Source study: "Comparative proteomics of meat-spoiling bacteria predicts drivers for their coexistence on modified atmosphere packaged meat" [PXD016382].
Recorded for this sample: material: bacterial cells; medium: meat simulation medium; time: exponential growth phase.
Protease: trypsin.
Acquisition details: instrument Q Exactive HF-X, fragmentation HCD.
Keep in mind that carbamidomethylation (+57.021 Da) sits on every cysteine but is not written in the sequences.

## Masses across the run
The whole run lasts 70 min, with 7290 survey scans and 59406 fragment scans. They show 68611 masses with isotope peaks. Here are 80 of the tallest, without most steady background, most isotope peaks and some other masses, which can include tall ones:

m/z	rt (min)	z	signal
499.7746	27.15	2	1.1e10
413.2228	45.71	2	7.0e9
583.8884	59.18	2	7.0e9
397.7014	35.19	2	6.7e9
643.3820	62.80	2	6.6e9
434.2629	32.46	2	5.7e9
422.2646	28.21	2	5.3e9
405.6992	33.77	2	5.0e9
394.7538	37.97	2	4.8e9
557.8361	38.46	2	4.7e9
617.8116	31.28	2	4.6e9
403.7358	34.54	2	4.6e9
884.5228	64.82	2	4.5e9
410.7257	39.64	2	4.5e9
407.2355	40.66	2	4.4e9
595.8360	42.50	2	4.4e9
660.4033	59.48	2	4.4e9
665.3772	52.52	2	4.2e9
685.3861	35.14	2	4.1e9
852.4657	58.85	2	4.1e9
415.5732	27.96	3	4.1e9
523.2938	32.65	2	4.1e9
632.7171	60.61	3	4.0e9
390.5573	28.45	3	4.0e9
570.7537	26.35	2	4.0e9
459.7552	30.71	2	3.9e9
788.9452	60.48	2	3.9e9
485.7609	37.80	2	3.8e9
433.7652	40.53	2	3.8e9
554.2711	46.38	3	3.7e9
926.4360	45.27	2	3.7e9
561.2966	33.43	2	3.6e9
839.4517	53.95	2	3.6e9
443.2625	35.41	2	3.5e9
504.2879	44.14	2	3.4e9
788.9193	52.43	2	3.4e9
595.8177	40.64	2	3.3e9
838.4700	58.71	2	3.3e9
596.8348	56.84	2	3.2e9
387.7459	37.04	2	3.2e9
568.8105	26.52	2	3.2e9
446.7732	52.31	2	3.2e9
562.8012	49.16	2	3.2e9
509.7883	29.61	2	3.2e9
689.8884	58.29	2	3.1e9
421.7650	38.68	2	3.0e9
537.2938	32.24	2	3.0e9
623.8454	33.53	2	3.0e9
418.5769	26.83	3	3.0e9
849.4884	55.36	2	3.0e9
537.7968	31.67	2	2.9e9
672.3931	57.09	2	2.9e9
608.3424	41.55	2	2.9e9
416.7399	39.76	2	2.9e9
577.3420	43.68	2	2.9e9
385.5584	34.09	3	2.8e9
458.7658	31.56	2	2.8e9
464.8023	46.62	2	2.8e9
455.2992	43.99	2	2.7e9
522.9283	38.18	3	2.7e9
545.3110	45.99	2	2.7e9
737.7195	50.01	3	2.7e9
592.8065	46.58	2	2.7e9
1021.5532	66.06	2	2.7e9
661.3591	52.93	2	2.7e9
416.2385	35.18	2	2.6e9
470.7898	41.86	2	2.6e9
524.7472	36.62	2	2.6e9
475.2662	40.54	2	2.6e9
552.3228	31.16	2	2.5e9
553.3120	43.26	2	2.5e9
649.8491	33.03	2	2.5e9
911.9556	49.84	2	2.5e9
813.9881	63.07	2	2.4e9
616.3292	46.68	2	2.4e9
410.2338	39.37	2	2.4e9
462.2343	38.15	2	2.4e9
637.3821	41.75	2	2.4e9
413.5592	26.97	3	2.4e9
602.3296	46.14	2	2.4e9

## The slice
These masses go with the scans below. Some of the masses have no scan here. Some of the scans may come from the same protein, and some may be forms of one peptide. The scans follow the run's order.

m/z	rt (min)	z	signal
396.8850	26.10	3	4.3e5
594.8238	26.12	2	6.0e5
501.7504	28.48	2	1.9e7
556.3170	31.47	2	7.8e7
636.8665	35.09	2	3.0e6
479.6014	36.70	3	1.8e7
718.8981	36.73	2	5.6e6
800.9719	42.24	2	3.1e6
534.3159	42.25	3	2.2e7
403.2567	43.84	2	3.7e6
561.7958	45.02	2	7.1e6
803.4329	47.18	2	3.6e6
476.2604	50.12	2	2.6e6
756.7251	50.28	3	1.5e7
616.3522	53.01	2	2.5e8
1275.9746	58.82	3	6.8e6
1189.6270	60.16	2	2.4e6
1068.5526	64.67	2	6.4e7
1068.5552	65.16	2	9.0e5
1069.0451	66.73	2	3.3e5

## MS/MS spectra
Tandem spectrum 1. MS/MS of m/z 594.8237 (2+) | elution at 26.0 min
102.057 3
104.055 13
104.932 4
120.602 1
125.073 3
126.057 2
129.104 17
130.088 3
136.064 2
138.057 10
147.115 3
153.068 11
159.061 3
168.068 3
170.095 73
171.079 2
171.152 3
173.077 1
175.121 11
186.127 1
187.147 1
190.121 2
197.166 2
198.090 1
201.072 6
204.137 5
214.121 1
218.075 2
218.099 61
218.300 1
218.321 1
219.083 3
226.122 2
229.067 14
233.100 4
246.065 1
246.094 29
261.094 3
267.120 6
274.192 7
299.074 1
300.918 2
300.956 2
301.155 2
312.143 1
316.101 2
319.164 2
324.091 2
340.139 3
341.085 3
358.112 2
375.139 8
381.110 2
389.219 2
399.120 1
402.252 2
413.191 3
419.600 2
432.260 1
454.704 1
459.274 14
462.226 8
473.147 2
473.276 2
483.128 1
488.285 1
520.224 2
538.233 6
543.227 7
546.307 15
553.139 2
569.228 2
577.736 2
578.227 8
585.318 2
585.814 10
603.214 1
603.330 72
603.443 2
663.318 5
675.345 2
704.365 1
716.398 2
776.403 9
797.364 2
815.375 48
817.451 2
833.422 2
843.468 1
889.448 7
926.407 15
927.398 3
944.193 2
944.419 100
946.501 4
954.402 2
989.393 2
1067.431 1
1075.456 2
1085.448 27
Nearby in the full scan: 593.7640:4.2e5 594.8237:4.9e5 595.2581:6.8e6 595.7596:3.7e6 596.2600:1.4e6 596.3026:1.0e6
Assignment: ENKTDLVNAGK [fairly high]
Peak annotations: a1 102.057, y1-H2O 129.104, y1-NH3 130.088, y1 147.115, y2-H2O 186.127, y2 204.137, y4 389.219, y9++ 473.276, y5 488.285, parent-H2O++ 585.814, y7 716.398, y8 817.451

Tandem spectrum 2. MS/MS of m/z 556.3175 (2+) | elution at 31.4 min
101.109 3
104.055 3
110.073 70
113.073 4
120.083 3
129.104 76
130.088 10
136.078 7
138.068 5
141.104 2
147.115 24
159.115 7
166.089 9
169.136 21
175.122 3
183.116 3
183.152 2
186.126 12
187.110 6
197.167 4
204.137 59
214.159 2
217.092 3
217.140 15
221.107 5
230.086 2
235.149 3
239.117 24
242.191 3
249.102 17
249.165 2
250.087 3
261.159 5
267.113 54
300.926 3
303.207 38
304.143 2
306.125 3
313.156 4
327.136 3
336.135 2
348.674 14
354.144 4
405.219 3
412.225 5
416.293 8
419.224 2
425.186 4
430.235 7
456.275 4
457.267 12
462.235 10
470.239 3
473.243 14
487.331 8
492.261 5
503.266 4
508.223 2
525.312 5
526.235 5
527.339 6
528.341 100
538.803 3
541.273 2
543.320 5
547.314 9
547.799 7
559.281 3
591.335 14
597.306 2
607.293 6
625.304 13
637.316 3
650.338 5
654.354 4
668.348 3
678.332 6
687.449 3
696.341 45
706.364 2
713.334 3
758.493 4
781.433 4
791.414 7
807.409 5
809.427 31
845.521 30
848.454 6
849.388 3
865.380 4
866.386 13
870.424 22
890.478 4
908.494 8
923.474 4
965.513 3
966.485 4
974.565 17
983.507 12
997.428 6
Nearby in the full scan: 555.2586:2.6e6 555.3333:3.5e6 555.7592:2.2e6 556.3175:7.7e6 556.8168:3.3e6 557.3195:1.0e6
Assignment: HESATVAIVGK [high]
Peak annotations: imm K 101.109, imm H 110.073, y1-H2O 129.104, y1-NH3 130.088, y1 147.115, y2-H2O 186.126, y2-NH3 187.110, y2 204.137, a2 239.117, b2-H2O 249.102, b2 267.113, y3 303.207, b6++ 313.156, b3-H2O 336.135, b7++ 348.674, b3 354.144, b8++ 405.219, y4 416.293, b4 425.186, y5 487.331, b5-H2O 508.223, b5 526.235, parent-H2O++ 547.314, parent-NH3++ 547.799, a6 597.306, b6-H2O 607.293, b6 625.304, a7 668.348, b7-H2O 678.332, y7 687.449, b7 696.341, y8 758.493, a8 781.433, b8-H2O 791.414, b8 809.427, y9 845.521, b9-H2O 890.478, b9 908.494, b10 965.513, y10 974.565
Probably co-isolated: KLGYFNQNK (2+), giving b2 242.191, y2 261.159, y4 503.266, y5 650.338, y7 870.424, y8 983.507

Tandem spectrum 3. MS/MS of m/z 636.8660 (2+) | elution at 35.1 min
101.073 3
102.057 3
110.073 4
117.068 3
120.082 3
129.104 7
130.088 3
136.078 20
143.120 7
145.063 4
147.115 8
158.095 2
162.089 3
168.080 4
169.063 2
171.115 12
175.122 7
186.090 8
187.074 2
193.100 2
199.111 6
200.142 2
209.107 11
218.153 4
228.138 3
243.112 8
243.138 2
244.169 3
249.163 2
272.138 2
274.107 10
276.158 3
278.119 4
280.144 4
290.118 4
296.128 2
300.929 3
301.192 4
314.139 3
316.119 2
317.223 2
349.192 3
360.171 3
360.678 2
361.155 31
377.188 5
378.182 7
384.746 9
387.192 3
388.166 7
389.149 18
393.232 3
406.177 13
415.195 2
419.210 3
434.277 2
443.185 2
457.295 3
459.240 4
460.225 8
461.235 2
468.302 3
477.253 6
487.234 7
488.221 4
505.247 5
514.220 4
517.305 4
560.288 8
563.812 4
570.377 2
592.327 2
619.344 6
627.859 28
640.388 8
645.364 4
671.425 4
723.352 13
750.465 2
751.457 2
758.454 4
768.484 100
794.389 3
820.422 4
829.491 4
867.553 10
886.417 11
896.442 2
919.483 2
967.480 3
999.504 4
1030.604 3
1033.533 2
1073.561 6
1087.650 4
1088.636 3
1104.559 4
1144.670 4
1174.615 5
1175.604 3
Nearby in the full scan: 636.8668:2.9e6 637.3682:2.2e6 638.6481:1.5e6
Assignment: QGGYVPTIRPGK [high]
Peak annotations: a1 101.073, y1-H2O 129.104, y1-NH3 130.088, imm Y 136.078, y1 147.115, a2 158.095, b2-H2O 168.080, b2-NH3 169.063, int. PT-CO 171.115, b2 186.090, int. PT 199.111, b3 243.112, int. GGY 278.119, y3 301.192, int. GGYV 377.188, a4 378.182, y7++ 384.746, b4-H2O 388.166, b4-NH3 389.149, b4 406.177, y8++ 434.277, y4 457.295, int. PTIR 468.302, a5 477.253, b5-H2O 487.234, b5-NH3 488.221, b5 505.247, b11++ 563.812, y5 570.377, parent-H2O++ 627.859, y6 671.425, y7-H2O 750.465, y7-NH3 751.457, y7 768.484, y8 867.553, y10 1087.650, y11 1144.670
Probably co-isolated: SGELYYGEQAR (2+), giving b2 145.063, y1 175.122, b3 274.107, b4 387.192, y5 560.288, y6 723.352, y7 886.417, y8 999.504

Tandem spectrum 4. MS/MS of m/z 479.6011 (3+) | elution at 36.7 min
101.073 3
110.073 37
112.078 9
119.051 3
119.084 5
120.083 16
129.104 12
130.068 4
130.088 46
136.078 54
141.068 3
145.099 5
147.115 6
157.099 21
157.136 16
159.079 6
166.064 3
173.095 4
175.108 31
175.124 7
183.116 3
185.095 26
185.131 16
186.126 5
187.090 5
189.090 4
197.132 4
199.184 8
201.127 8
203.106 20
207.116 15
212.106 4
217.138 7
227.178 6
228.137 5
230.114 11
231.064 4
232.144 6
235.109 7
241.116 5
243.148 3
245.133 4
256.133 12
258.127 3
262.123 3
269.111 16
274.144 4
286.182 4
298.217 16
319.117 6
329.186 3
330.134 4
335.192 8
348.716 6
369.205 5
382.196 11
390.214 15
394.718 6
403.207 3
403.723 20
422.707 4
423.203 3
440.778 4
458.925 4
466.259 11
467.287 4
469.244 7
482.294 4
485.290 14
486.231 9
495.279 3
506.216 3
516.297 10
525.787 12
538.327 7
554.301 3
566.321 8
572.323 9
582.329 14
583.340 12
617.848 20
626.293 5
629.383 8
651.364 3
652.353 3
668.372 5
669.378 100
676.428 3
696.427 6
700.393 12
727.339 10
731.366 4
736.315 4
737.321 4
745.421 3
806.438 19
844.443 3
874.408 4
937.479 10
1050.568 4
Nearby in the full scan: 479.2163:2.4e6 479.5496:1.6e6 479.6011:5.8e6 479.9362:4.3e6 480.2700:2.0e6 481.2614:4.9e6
Assignment: TTAIIMHPSPVNR [high]
Peak annotations: imm H 110.073, int. TA-CO 145.099, int. AI-CO 157.136, int. TA 173.095, a2 175.108, y1 175.124, b2-H2O 185.095, int. AI 185.131, int. PV 197.132, int. II-CO 199.184, b2 203.106, int. II 227.178, int. MH-CO 241.116, y4++ 243.148, int. IM 245.133, b3-H2O 256.133, int. MH 269.111, b3 274.144, int. TAI 286.182, int. AII 298.217, y6++ 335.192, int. IMH 382.196, y7-H2O++ 394.718, y7++ 403.723, y8++ 469.244, y4 485.290, int. IIMH 495.279, y9++ 525.787, y5 572.323, y10++ 582.329, y11++ 617.848, y6-H2O 651.364, y6-NH3 652.353, y12++ 668.372, y6 669.378, y7 806.438, y8 937.479, y9 1050.568

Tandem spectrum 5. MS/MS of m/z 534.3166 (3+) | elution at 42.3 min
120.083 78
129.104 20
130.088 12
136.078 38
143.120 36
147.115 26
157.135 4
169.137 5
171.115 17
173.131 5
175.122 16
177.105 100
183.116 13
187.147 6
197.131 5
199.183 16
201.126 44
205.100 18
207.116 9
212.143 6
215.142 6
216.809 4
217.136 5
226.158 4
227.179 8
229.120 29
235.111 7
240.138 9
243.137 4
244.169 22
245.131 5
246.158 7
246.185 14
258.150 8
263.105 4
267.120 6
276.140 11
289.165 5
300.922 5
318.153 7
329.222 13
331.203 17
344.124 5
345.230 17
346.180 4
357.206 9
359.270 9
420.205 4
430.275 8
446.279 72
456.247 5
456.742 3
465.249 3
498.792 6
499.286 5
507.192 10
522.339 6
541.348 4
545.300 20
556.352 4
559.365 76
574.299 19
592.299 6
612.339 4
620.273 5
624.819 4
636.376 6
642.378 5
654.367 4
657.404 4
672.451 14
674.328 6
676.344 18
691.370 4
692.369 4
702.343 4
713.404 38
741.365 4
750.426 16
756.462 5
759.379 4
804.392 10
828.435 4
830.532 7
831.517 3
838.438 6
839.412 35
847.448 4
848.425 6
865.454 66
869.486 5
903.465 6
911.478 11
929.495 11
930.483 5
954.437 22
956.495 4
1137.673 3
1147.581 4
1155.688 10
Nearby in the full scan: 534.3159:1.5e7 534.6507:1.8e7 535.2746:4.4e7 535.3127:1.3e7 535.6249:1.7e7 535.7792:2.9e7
Assignment: AVM[+15.9949]KPVEGTILTVAR [high]
Peak annotations: a2 143.120, b2 171.115, y1 175.122, y2 246.158, b3 318.153, y3 345.230, y4 446.279, b9-H2O++ 456.247, b9++ 465.249, y5-H2O 541.348, y5 559.365, b6 642.378, y6 672.451, b8 828.435, b9-H2O 911.478, b9 929.495, y11-H2O 1137.673, y11 1155.688
Probably co-isolated: IDYMDVSPK (2+), giving y1 147.115, b2 229.120, y2 244.169, y3 331.203, y4 430.275, y5 545.300, y6 676.344, y7 839.412, y8 954.437

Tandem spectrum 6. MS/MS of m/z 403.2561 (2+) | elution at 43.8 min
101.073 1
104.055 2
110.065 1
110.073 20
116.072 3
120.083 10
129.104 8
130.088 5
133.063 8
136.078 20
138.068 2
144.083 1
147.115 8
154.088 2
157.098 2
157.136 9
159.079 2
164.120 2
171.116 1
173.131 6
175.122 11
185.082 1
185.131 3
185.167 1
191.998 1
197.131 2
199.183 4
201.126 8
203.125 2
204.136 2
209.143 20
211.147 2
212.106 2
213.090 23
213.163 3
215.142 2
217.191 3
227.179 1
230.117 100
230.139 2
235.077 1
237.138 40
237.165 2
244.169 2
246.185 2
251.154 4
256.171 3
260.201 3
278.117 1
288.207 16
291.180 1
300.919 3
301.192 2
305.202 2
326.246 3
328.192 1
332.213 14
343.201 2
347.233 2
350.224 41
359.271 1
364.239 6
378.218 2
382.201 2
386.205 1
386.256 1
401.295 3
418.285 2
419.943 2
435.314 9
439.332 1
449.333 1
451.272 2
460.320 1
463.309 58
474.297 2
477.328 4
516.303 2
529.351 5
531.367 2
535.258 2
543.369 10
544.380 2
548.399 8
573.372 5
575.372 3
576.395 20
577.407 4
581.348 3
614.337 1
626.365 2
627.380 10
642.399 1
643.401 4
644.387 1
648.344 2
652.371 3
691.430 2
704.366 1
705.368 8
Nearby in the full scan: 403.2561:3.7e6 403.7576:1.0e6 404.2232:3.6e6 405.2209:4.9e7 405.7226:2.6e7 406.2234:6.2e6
Assignment: HVIILPN [fairly high]
Peak annotations: imm H 110.073, y1 133.063, int. VI-CO 185.167, int. II-CO 199.183, a2 209.143, int. LP 211.147, y2-H2O 212.106, y2-NH3 213.090, int. VI 213.163, int. II 227.179, y2 230.117, b2 237.138, int. VII 326.246, b3-H2O 332.213, y3 343.201, b3 350.224, a4 435.314, int. VIIL 439.332, b4 463.309, a5 548.399, b5 576.395

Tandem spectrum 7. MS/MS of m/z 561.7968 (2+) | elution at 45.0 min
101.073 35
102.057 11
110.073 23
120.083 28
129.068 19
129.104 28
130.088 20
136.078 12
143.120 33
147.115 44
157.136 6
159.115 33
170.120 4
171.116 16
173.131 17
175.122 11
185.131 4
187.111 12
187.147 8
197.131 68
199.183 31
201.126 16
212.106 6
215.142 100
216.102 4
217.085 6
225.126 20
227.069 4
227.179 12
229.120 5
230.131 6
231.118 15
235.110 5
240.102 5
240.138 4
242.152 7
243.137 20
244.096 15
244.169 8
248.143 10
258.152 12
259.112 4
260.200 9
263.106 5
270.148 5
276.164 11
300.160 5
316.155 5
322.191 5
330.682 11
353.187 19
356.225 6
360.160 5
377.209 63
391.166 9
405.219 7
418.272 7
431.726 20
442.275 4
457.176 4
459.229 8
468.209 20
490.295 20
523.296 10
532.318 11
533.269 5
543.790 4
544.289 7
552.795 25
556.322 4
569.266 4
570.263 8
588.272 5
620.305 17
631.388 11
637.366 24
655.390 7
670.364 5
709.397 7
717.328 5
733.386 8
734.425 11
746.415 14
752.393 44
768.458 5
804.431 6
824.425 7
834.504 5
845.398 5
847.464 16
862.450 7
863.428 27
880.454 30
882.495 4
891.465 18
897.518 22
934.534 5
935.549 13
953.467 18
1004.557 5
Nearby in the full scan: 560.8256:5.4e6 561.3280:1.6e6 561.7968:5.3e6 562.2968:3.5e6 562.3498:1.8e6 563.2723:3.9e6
Assignment: EIQDFITEK [high]
Peak annotations: imm Q 101.073, a1 102.057, imm F 120.083, y1-H2O 129.104, y1-NH3 130.088, y1 147.115, a2 215.142, b2-H2O 225.126, b2 243.137, y2-H2O 258.152, b3-H2O 353.187, y3 377.209, int. QDF 391.166, y7-H2O++ 431.726, y4 490.295, parent-H2O++ 552.795, y5 637.366, y6 752.393, y7-H2O 862.450, y7-NH3 863.428, y7 880.454

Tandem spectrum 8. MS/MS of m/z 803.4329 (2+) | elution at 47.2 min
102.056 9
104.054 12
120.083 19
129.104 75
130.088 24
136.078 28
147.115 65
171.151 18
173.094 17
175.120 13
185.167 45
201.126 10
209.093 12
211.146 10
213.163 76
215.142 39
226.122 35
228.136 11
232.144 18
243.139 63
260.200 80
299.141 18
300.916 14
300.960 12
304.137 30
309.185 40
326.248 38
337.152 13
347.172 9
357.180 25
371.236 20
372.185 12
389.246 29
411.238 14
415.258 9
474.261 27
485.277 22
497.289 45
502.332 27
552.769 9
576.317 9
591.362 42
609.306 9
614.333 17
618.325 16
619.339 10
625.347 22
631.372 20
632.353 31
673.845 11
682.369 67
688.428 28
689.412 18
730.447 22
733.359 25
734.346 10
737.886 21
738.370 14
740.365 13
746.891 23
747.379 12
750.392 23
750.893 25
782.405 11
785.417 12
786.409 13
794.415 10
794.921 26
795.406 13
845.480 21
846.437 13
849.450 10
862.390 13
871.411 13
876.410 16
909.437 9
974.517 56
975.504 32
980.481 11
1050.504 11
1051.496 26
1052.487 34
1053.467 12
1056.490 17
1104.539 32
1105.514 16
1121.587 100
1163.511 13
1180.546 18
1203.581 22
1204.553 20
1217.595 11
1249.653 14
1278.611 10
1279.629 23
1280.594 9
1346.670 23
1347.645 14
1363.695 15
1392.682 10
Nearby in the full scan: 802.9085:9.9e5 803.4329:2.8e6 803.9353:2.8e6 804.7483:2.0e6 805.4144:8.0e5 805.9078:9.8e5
Assignment: IENKFEDVEIEIK [high]
Peak annotations: imm E 102.056, imm F 120.083, y1-H2O 129.104, y1-NH3 130.088, y1 147.115, a2 215.142, b2 243.139, y2 260.200, b3 357.180, y3-H2O 371.236, int. EIE 372.185, y3 389.246, b4 485.277, y4 502.332, b9++ 552.769, b10++ 609.306, b5-H2O 614.333, y10++ 625.347, y5 631.372, b5 632.353, y11-NH3++ 673.845, y11++ 682.369, y6 730.447, y12-H2O++ 737.886, y12-NH3++ 738.370, y12++ 746.891, parent-H2O++ 794.415, parent-NH3++ 794.921, y7 845.480, b7 876.410, y8 974.517, b8 975.504, b9 1104.539, y9 1121.587, b10 1217.595, b11 1346.670

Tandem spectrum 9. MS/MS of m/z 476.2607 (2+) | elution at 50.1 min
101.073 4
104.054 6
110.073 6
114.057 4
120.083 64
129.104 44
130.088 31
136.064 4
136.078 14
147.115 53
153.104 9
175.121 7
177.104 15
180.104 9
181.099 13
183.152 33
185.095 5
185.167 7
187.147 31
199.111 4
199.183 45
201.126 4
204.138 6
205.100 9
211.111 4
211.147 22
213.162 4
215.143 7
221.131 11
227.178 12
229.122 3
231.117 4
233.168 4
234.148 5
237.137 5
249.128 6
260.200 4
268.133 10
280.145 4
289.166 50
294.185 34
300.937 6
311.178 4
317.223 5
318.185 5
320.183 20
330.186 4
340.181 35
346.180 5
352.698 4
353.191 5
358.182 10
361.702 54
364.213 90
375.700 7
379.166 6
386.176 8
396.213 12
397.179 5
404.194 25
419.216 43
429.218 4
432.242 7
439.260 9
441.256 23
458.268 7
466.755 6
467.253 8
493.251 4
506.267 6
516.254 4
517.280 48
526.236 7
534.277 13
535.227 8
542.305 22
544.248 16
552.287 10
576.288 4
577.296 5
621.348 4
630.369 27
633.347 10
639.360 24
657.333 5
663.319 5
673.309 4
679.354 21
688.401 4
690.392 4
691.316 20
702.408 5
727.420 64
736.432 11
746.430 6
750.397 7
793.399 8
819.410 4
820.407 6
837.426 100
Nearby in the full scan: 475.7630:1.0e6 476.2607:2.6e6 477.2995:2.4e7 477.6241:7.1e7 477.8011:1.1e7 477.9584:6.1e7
Assignment: none found

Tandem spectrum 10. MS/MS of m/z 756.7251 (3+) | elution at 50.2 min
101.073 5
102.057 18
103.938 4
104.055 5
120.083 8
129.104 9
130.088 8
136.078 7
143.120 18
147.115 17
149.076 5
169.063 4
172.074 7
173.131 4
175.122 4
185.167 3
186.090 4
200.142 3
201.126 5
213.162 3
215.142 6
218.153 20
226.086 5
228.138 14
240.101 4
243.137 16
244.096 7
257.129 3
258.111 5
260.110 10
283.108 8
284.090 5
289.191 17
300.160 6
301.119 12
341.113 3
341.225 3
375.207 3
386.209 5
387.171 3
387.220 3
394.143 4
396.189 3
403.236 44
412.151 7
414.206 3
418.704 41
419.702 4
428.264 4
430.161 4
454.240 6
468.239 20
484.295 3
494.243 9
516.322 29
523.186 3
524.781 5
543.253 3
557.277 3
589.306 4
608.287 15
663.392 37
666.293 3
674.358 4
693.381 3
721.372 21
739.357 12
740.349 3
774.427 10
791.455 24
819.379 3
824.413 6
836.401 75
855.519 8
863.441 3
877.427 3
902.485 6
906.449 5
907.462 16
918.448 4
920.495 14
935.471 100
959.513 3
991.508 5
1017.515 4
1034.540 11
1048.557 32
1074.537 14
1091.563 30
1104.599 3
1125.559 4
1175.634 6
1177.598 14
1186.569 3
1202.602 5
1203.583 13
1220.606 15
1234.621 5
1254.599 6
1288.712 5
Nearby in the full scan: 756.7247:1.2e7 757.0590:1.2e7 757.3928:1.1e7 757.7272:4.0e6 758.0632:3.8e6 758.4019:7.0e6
Assignment: no reliable match

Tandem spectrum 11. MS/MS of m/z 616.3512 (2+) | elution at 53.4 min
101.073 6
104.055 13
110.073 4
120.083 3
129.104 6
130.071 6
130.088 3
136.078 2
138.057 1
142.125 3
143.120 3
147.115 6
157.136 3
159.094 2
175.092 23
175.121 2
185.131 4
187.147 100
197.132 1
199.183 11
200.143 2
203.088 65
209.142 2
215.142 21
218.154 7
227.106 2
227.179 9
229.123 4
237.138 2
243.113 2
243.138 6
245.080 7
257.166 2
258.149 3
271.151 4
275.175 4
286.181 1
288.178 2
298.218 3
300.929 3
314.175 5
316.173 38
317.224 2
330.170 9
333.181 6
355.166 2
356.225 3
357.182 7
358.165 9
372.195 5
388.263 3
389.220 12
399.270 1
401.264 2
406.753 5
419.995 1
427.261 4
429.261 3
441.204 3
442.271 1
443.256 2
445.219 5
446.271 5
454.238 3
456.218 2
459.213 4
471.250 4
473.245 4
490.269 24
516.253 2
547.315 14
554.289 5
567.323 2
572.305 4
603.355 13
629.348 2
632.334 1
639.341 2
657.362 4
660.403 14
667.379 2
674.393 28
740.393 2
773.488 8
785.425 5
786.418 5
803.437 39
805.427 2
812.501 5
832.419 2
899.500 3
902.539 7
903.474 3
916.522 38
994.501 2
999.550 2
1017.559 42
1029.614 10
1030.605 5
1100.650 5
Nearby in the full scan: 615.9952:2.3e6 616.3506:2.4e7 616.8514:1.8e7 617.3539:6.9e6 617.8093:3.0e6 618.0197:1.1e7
Assignment: MAILEAITNQK [high]
Peak annotations: imm Q 101.073, imm M 104.055, y1-H2O 129.104, y1-NH3 130.088, y1 147.115, int. AI-CO 157.136, a2 175.092, int. AI 185.131, int. IL-CO 199.183, b2 203.088, int. IL 227.179, int. NQ 243.113, int. LE 243.138, y2-H2O 257.166, y2-NH3 258.149, y2 275.175, int. AIT 286.181, a3 288.178, int. AIL 298.218, int. LEA 314.175, b3 316.173, int. ILE 356.225, y3-NH3 372.195, y3 389.220, a4 401.264, int. AILE 427.261, b4 429.261, y4-NH3 473.245, y4 490.269, y5 603.355, b6 629.348, y6-NH3 657.362, y6 674.393, y7-H2O 785.425, y7-NH3 786.418, y7 803.437, y8-NH3 899.500, y8 916.522, y9 1029.614, y10 1100.650
Probably co-isolated: TIDELITLDAK (2+), giving b2 215.142, y2 218.154, b3 330.170, y3 333.181, b4 459.213, y5 547.315, b5 572.305, y6 660.403, y7 773.488, y9 1017.559

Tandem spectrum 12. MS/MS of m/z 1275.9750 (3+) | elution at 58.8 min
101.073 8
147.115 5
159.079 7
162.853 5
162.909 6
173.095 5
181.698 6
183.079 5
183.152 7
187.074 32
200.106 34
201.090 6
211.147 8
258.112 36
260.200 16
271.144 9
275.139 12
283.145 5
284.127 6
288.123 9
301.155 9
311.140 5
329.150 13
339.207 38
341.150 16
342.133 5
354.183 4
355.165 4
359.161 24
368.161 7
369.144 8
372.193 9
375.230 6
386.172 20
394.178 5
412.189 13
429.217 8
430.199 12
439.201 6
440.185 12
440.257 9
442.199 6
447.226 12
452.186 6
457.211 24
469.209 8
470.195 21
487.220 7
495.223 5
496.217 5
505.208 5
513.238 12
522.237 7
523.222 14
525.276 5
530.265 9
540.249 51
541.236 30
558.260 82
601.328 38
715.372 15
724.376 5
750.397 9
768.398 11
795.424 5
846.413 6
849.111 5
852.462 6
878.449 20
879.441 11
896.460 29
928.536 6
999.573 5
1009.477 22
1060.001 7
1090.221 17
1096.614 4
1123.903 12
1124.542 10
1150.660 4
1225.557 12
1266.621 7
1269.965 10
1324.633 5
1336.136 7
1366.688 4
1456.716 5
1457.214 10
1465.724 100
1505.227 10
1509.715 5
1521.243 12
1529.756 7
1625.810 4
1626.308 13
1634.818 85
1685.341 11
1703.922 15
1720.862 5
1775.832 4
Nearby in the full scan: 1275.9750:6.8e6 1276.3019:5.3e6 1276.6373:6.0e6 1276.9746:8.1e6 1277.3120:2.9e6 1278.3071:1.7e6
Assignment: GEAQATPLQPTSLSNLVTIEHENAVTDYMNPEDIK [high]
Peak annotations: imm Q 101.073, y1 147.115, a2 159.079, int. AT 173.095, int. EA-H2O 183.079, int. PL-CO 183.152, b2 187.074, int. AQ 200.106, int. EA 201.090, int. PL 211.147, b3 258.112, y2 260.200, int. AQA 271.144, int. QAT-H2O 283.145, int. QAT 301.155, int. EAQ-H2O 311.140, int. EAQ 329.150, int. PLQ 339.207, int. NPE 341.150, int. PED 342.133, b4-H2O 368.161, b4-NH3 369.144, int. AQAT 372.193, y3 375.230, b4 386.172, a5 429.217, b5-H2O 439.201, b5-NH3 440.185, int. TPLQ 440.257, b5 457.211, a6 530.265, b6-H2O 540.249, b6-NH3 541.236, b6 558.260, y5 601.328, y6 715.372, b8 768.398, y7 846.413, b9-H2O 878.449, b9 896.460, y8 1009.477, y18++ 1060.001, y10 1225.557, y22++ 1266.621, parent-H2O+++ 1269.965, y11 1324.633, y24++ 1366.688, y26-H2O++ 1456.716, y26-NH3++ 1457.214, y26++ 1465.724, y13 1509.715, y27-NH3++ 1521.243, y27++ 1529.756, y29-H2O++ 1625.810, y29-NH3++ 1626.308, y29++ 1634.818, y30++ 1685.341, y31++ 1720.862

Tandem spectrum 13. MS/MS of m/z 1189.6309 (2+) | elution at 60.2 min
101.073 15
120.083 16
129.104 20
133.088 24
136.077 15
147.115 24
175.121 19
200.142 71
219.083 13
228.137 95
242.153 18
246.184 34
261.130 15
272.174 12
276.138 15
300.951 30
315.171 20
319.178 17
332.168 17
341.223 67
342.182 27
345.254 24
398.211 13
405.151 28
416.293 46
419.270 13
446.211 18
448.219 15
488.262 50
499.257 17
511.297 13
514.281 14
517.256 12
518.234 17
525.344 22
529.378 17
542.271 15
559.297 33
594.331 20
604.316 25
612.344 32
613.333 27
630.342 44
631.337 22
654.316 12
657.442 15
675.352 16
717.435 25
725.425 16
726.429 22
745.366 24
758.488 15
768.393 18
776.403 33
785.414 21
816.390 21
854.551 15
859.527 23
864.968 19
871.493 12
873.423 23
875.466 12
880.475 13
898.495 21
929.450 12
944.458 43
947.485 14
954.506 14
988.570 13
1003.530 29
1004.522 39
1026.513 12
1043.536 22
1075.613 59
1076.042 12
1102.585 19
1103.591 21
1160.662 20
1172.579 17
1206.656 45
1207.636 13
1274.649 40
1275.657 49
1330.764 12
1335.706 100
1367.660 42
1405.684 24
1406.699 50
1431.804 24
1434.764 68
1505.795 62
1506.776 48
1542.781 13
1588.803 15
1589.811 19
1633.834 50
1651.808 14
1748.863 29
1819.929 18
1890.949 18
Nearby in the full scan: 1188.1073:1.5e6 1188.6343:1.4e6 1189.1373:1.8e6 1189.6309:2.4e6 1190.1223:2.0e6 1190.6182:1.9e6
Assignment: NIIM[+15.9949]AADQAVEMSETTQIAVVK [fairly high]
Peak annotations: imm Q 101.073, y1-H2O 129.104, y1 147.115, a2 200.142, int. M[+15.9949]A 219.083, b2 228.137, int. QI 242.153, y2 246.184, int. IM[+15.9949] 261.130, int. IM[+15.9949]A 332.168, b3 341.223, y3 345.254, int. M[+15.9949]AAD 405.151, y4 416.293, b4 488.262, y5 529.378, b5-NH3 542.271, b5 559.297, b6 630.342, y6 657.442, b7 745.366, y7 758.488, y8 859.527, b8 873.423, b9 944.458, y9 988.570, b10-NH3 1026.513, b10 1043.536, y10 1075.613, y20++ 1076.042, b11 1172.579, y11 1206.656, y12 1335.706, y13 1434.764, y14 1505.795, y17 1819.929, y18 1890.949

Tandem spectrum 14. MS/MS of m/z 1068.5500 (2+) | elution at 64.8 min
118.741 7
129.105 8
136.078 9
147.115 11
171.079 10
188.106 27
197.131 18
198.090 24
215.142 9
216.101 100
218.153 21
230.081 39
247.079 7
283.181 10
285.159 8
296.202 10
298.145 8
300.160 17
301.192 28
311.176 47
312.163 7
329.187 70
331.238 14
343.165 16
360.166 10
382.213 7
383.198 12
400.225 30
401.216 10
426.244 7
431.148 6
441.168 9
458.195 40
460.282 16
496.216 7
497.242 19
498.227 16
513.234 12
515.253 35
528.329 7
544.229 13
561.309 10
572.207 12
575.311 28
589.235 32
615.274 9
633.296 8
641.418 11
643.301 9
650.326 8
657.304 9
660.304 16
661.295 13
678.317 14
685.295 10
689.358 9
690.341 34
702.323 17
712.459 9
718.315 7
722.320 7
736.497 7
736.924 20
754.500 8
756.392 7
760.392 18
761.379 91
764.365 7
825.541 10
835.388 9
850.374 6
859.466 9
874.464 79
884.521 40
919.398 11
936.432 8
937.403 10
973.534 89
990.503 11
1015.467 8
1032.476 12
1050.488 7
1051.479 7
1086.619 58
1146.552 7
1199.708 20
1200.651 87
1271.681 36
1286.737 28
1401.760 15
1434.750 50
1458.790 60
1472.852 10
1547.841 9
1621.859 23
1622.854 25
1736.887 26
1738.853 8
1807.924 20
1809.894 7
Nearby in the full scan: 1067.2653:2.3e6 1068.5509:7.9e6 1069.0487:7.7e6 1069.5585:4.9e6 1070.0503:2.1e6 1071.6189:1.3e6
Assignment: NTLADYGDSLIVIADDEIAK [high]
Peak annotations: y1-H2O 129.105, imm Y 136.078, y1 147.115, a2 188.106, int. TL-H2O 197.131, b2-H2O 198.090, int. TL 215.142, b2 216.101, y2 218.153, int. LAD 300.160, a3 301.192, b3-H2O 311.176, b3-NH3 312.163, b3 329.187, y3 331.238, b4-H2O 382.213, b4-NH3 383.198, b4 400.225, int. ADDE 431.148, y4 460.282, b5-H2O 497.242, b5-NH3 498.227, b5 515.253, y5 575.311, a6 650.326, b6-H2O 660.304, b6-NH3 661.295, b6 678.317, y6 690.341, b7-NH3 718.315, y7 761.379, b8 850.374, y8 874.464, b9-H2O 919.398, b9 937.403, y9 973.534, b10-H2O 1032.476, b10 1050.488, y10 1086.619, b11-NH3 1146.552, y11 1199.708, y12 1286.737, y13 1401.760, y14 1458.790, y15 1621.859, y15 isotope 1622.854, y16 1736.887, y17 1807.924

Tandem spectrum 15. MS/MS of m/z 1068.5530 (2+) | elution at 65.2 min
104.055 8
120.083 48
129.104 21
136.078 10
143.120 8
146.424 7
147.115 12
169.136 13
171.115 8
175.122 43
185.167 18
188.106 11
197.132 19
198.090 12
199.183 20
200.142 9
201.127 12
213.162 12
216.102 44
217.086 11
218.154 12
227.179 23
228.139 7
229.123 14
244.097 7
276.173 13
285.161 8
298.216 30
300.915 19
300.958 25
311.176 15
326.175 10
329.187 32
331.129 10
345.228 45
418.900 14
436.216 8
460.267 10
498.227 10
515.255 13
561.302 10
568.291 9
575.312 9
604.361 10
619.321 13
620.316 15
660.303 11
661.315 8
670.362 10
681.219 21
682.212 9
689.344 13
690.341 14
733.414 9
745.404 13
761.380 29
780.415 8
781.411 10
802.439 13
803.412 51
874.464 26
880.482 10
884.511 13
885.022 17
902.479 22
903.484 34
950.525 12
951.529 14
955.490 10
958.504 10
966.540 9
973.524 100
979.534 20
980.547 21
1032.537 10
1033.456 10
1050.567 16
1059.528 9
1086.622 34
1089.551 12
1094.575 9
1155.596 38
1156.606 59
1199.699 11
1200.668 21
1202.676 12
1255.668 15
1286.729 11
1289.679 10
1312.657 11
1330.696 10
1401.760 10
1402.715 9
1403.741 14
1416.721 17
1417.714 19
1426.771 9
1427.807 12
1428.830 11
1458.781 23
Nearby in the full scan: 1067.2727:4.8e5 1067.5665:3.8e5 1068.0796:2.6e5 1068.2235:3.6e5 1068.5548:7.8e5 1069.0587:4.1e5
The same precursor as scan 14 and at about the same time. Shared peaks include scan 14's y7, y8, y9, y10, y11, y12, y13 and y14.
Assignment: NTLADYGDSLIVIADDEIAK [high]
Peak annotations: y1-H2O 129.104, imm Y 136.078, y1 147.115, a2 188.106, b2-H2O 198.090, y2-H2O 200.142, y2-NH3 201.127, b2 216.102, y2 218.154, b3-H2O 311.176, b3 329.187, b5-NH3 498.227, b5 515.255, y5 575.312, b6-H2O 660.303, y6 690.341, y7 761.380, y15-H2O++ 802.439, y8 874.464, y9 973.524, b10-NH3 1033.456, y10 1086.622, y11 1199.699, y12 1286.729, y13 1401.760, y14 1458.781

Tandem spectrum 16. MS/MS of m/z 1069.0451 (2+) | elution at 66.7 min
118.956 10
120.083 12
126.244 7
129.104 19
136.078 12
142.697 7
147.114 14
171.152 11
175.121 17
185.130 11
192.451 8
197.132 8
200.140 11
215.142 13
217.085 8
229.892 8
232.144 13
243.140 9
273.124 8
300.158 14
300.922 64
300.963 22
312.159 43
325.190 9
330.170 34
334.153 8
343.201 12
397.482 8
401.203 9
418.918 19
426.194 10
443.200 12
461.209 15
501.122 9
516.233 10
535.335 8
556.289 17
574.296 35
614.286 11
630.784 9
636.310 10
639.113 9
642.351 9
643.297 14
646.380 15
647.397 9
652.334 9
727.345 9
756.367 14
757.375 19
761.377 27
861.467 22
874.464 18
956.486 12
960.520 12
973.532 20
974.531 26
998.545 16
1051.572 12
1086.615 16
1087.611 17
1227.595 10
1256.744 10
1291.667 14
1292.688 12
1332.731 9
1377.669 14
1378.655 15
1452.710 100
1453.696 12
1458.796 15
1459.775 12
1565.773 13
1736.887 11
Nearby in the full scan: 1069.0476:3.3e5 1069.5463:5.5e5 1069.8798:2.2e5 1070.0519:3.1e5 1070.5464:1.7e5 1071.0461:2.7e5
Compared with scan 15, the neutral mass is about 0.98 Da heavier. Recurring here: that scan's y1, y7, y8, y9, y10 and y14. Shifted by that mass: that scan's b2 to 217.085, b3 to 330.170, b5 to 516.233.
Assignment: N[+0.9840]TLADYGDSLIVIADDEIAK [high]
Peak annotations: y1-H2O 129.104, imm Y 136.078, y1 147.114, y2-H2O 200.140, b2 217.085, int. LAD 300.158, b3-H2O 312.159, b3 330.170, b4 401.203, b5 516.233, y7 761.377, y8 874.464, y9 973.532, y10 1086.615, y10 isotope 1087.611, y14 1458.796, y16 1736.887

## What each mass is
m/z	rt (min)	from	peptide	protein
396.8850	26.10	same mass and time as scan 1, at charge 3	ENKTDLVNAGK	Lipoprotein (A0A1D2KKT3)
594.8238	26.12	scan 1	ENKTDLVNAGK	Lipoprotein (A0A1D2KKT3)
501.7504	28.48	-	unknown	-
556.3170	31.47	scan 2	HESATVAIVGK	yloV
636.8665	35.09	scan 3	QGGYVPTIRPGK	secY
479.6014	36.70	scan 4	TTAIIMHPSPVNR	pyrB
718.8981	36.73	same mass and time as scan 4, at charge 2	TTAIIMHPSPVNR	pyrB
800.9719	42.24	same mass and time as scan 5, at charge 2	AVM[+15.9949]KPVEGTILTVAR	yloV
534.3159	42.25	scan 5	AVM[+15.9949]KPVEGTILTVAR	yloV
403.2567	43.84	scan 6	HVIILPN	yloV
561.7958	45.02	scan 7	EIQDFITEK	Lipoprotein (A0A1D2KKT3)
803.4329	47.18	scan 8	IENKFEDVEIEIK	yloV
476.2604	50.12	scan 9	unknown	-
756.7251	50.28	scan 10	unknown	-
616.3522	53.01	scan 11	MAILEAITNQK	pyrB
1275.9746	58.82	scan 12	GEAQATPLQPTSLSNLVTIEHENAVTDYMNPEDIK	yloV
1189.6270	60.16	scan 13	NIIM[+15.9949]AADQAVEMSETTQIAVVK	yloV
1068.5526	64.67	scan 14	NTLADYGDSLIVIADDEIAK	yloV
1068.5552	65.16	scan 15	NTLADYGDSLIVIADDEIAK	yloV
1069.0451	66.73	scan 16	N[+0.9840]TLADYGDSLIVIADDEIAK	yloV

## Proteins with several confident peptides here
- Scans 1 and 7: 2 peptides of Lipoprotein (CNY62_08220, A0A1D2KKT3). These scans cover residues 99-109 and 257-265 of its 274 residues.
- Scans 2, 5, 6, 8, 12, 13, 14, 15 and 16: 7 peptides of Putative enzyme structurally related to dihydroxyacetone/glyceraldehyde kinase (yloV, A0A2X0SGJ7). These scans cover residues 60-70, 124-138, 206-240, 266-285, 383-389, 392-413 and 525-537 of its 551 residues.
- Scans 4 and 11: 2 peptides of Aspartate carbamoyltransferase (pyrB, A0A1D2LD53). These scans cover residues 244-256 and 284-294 of its 297 residues.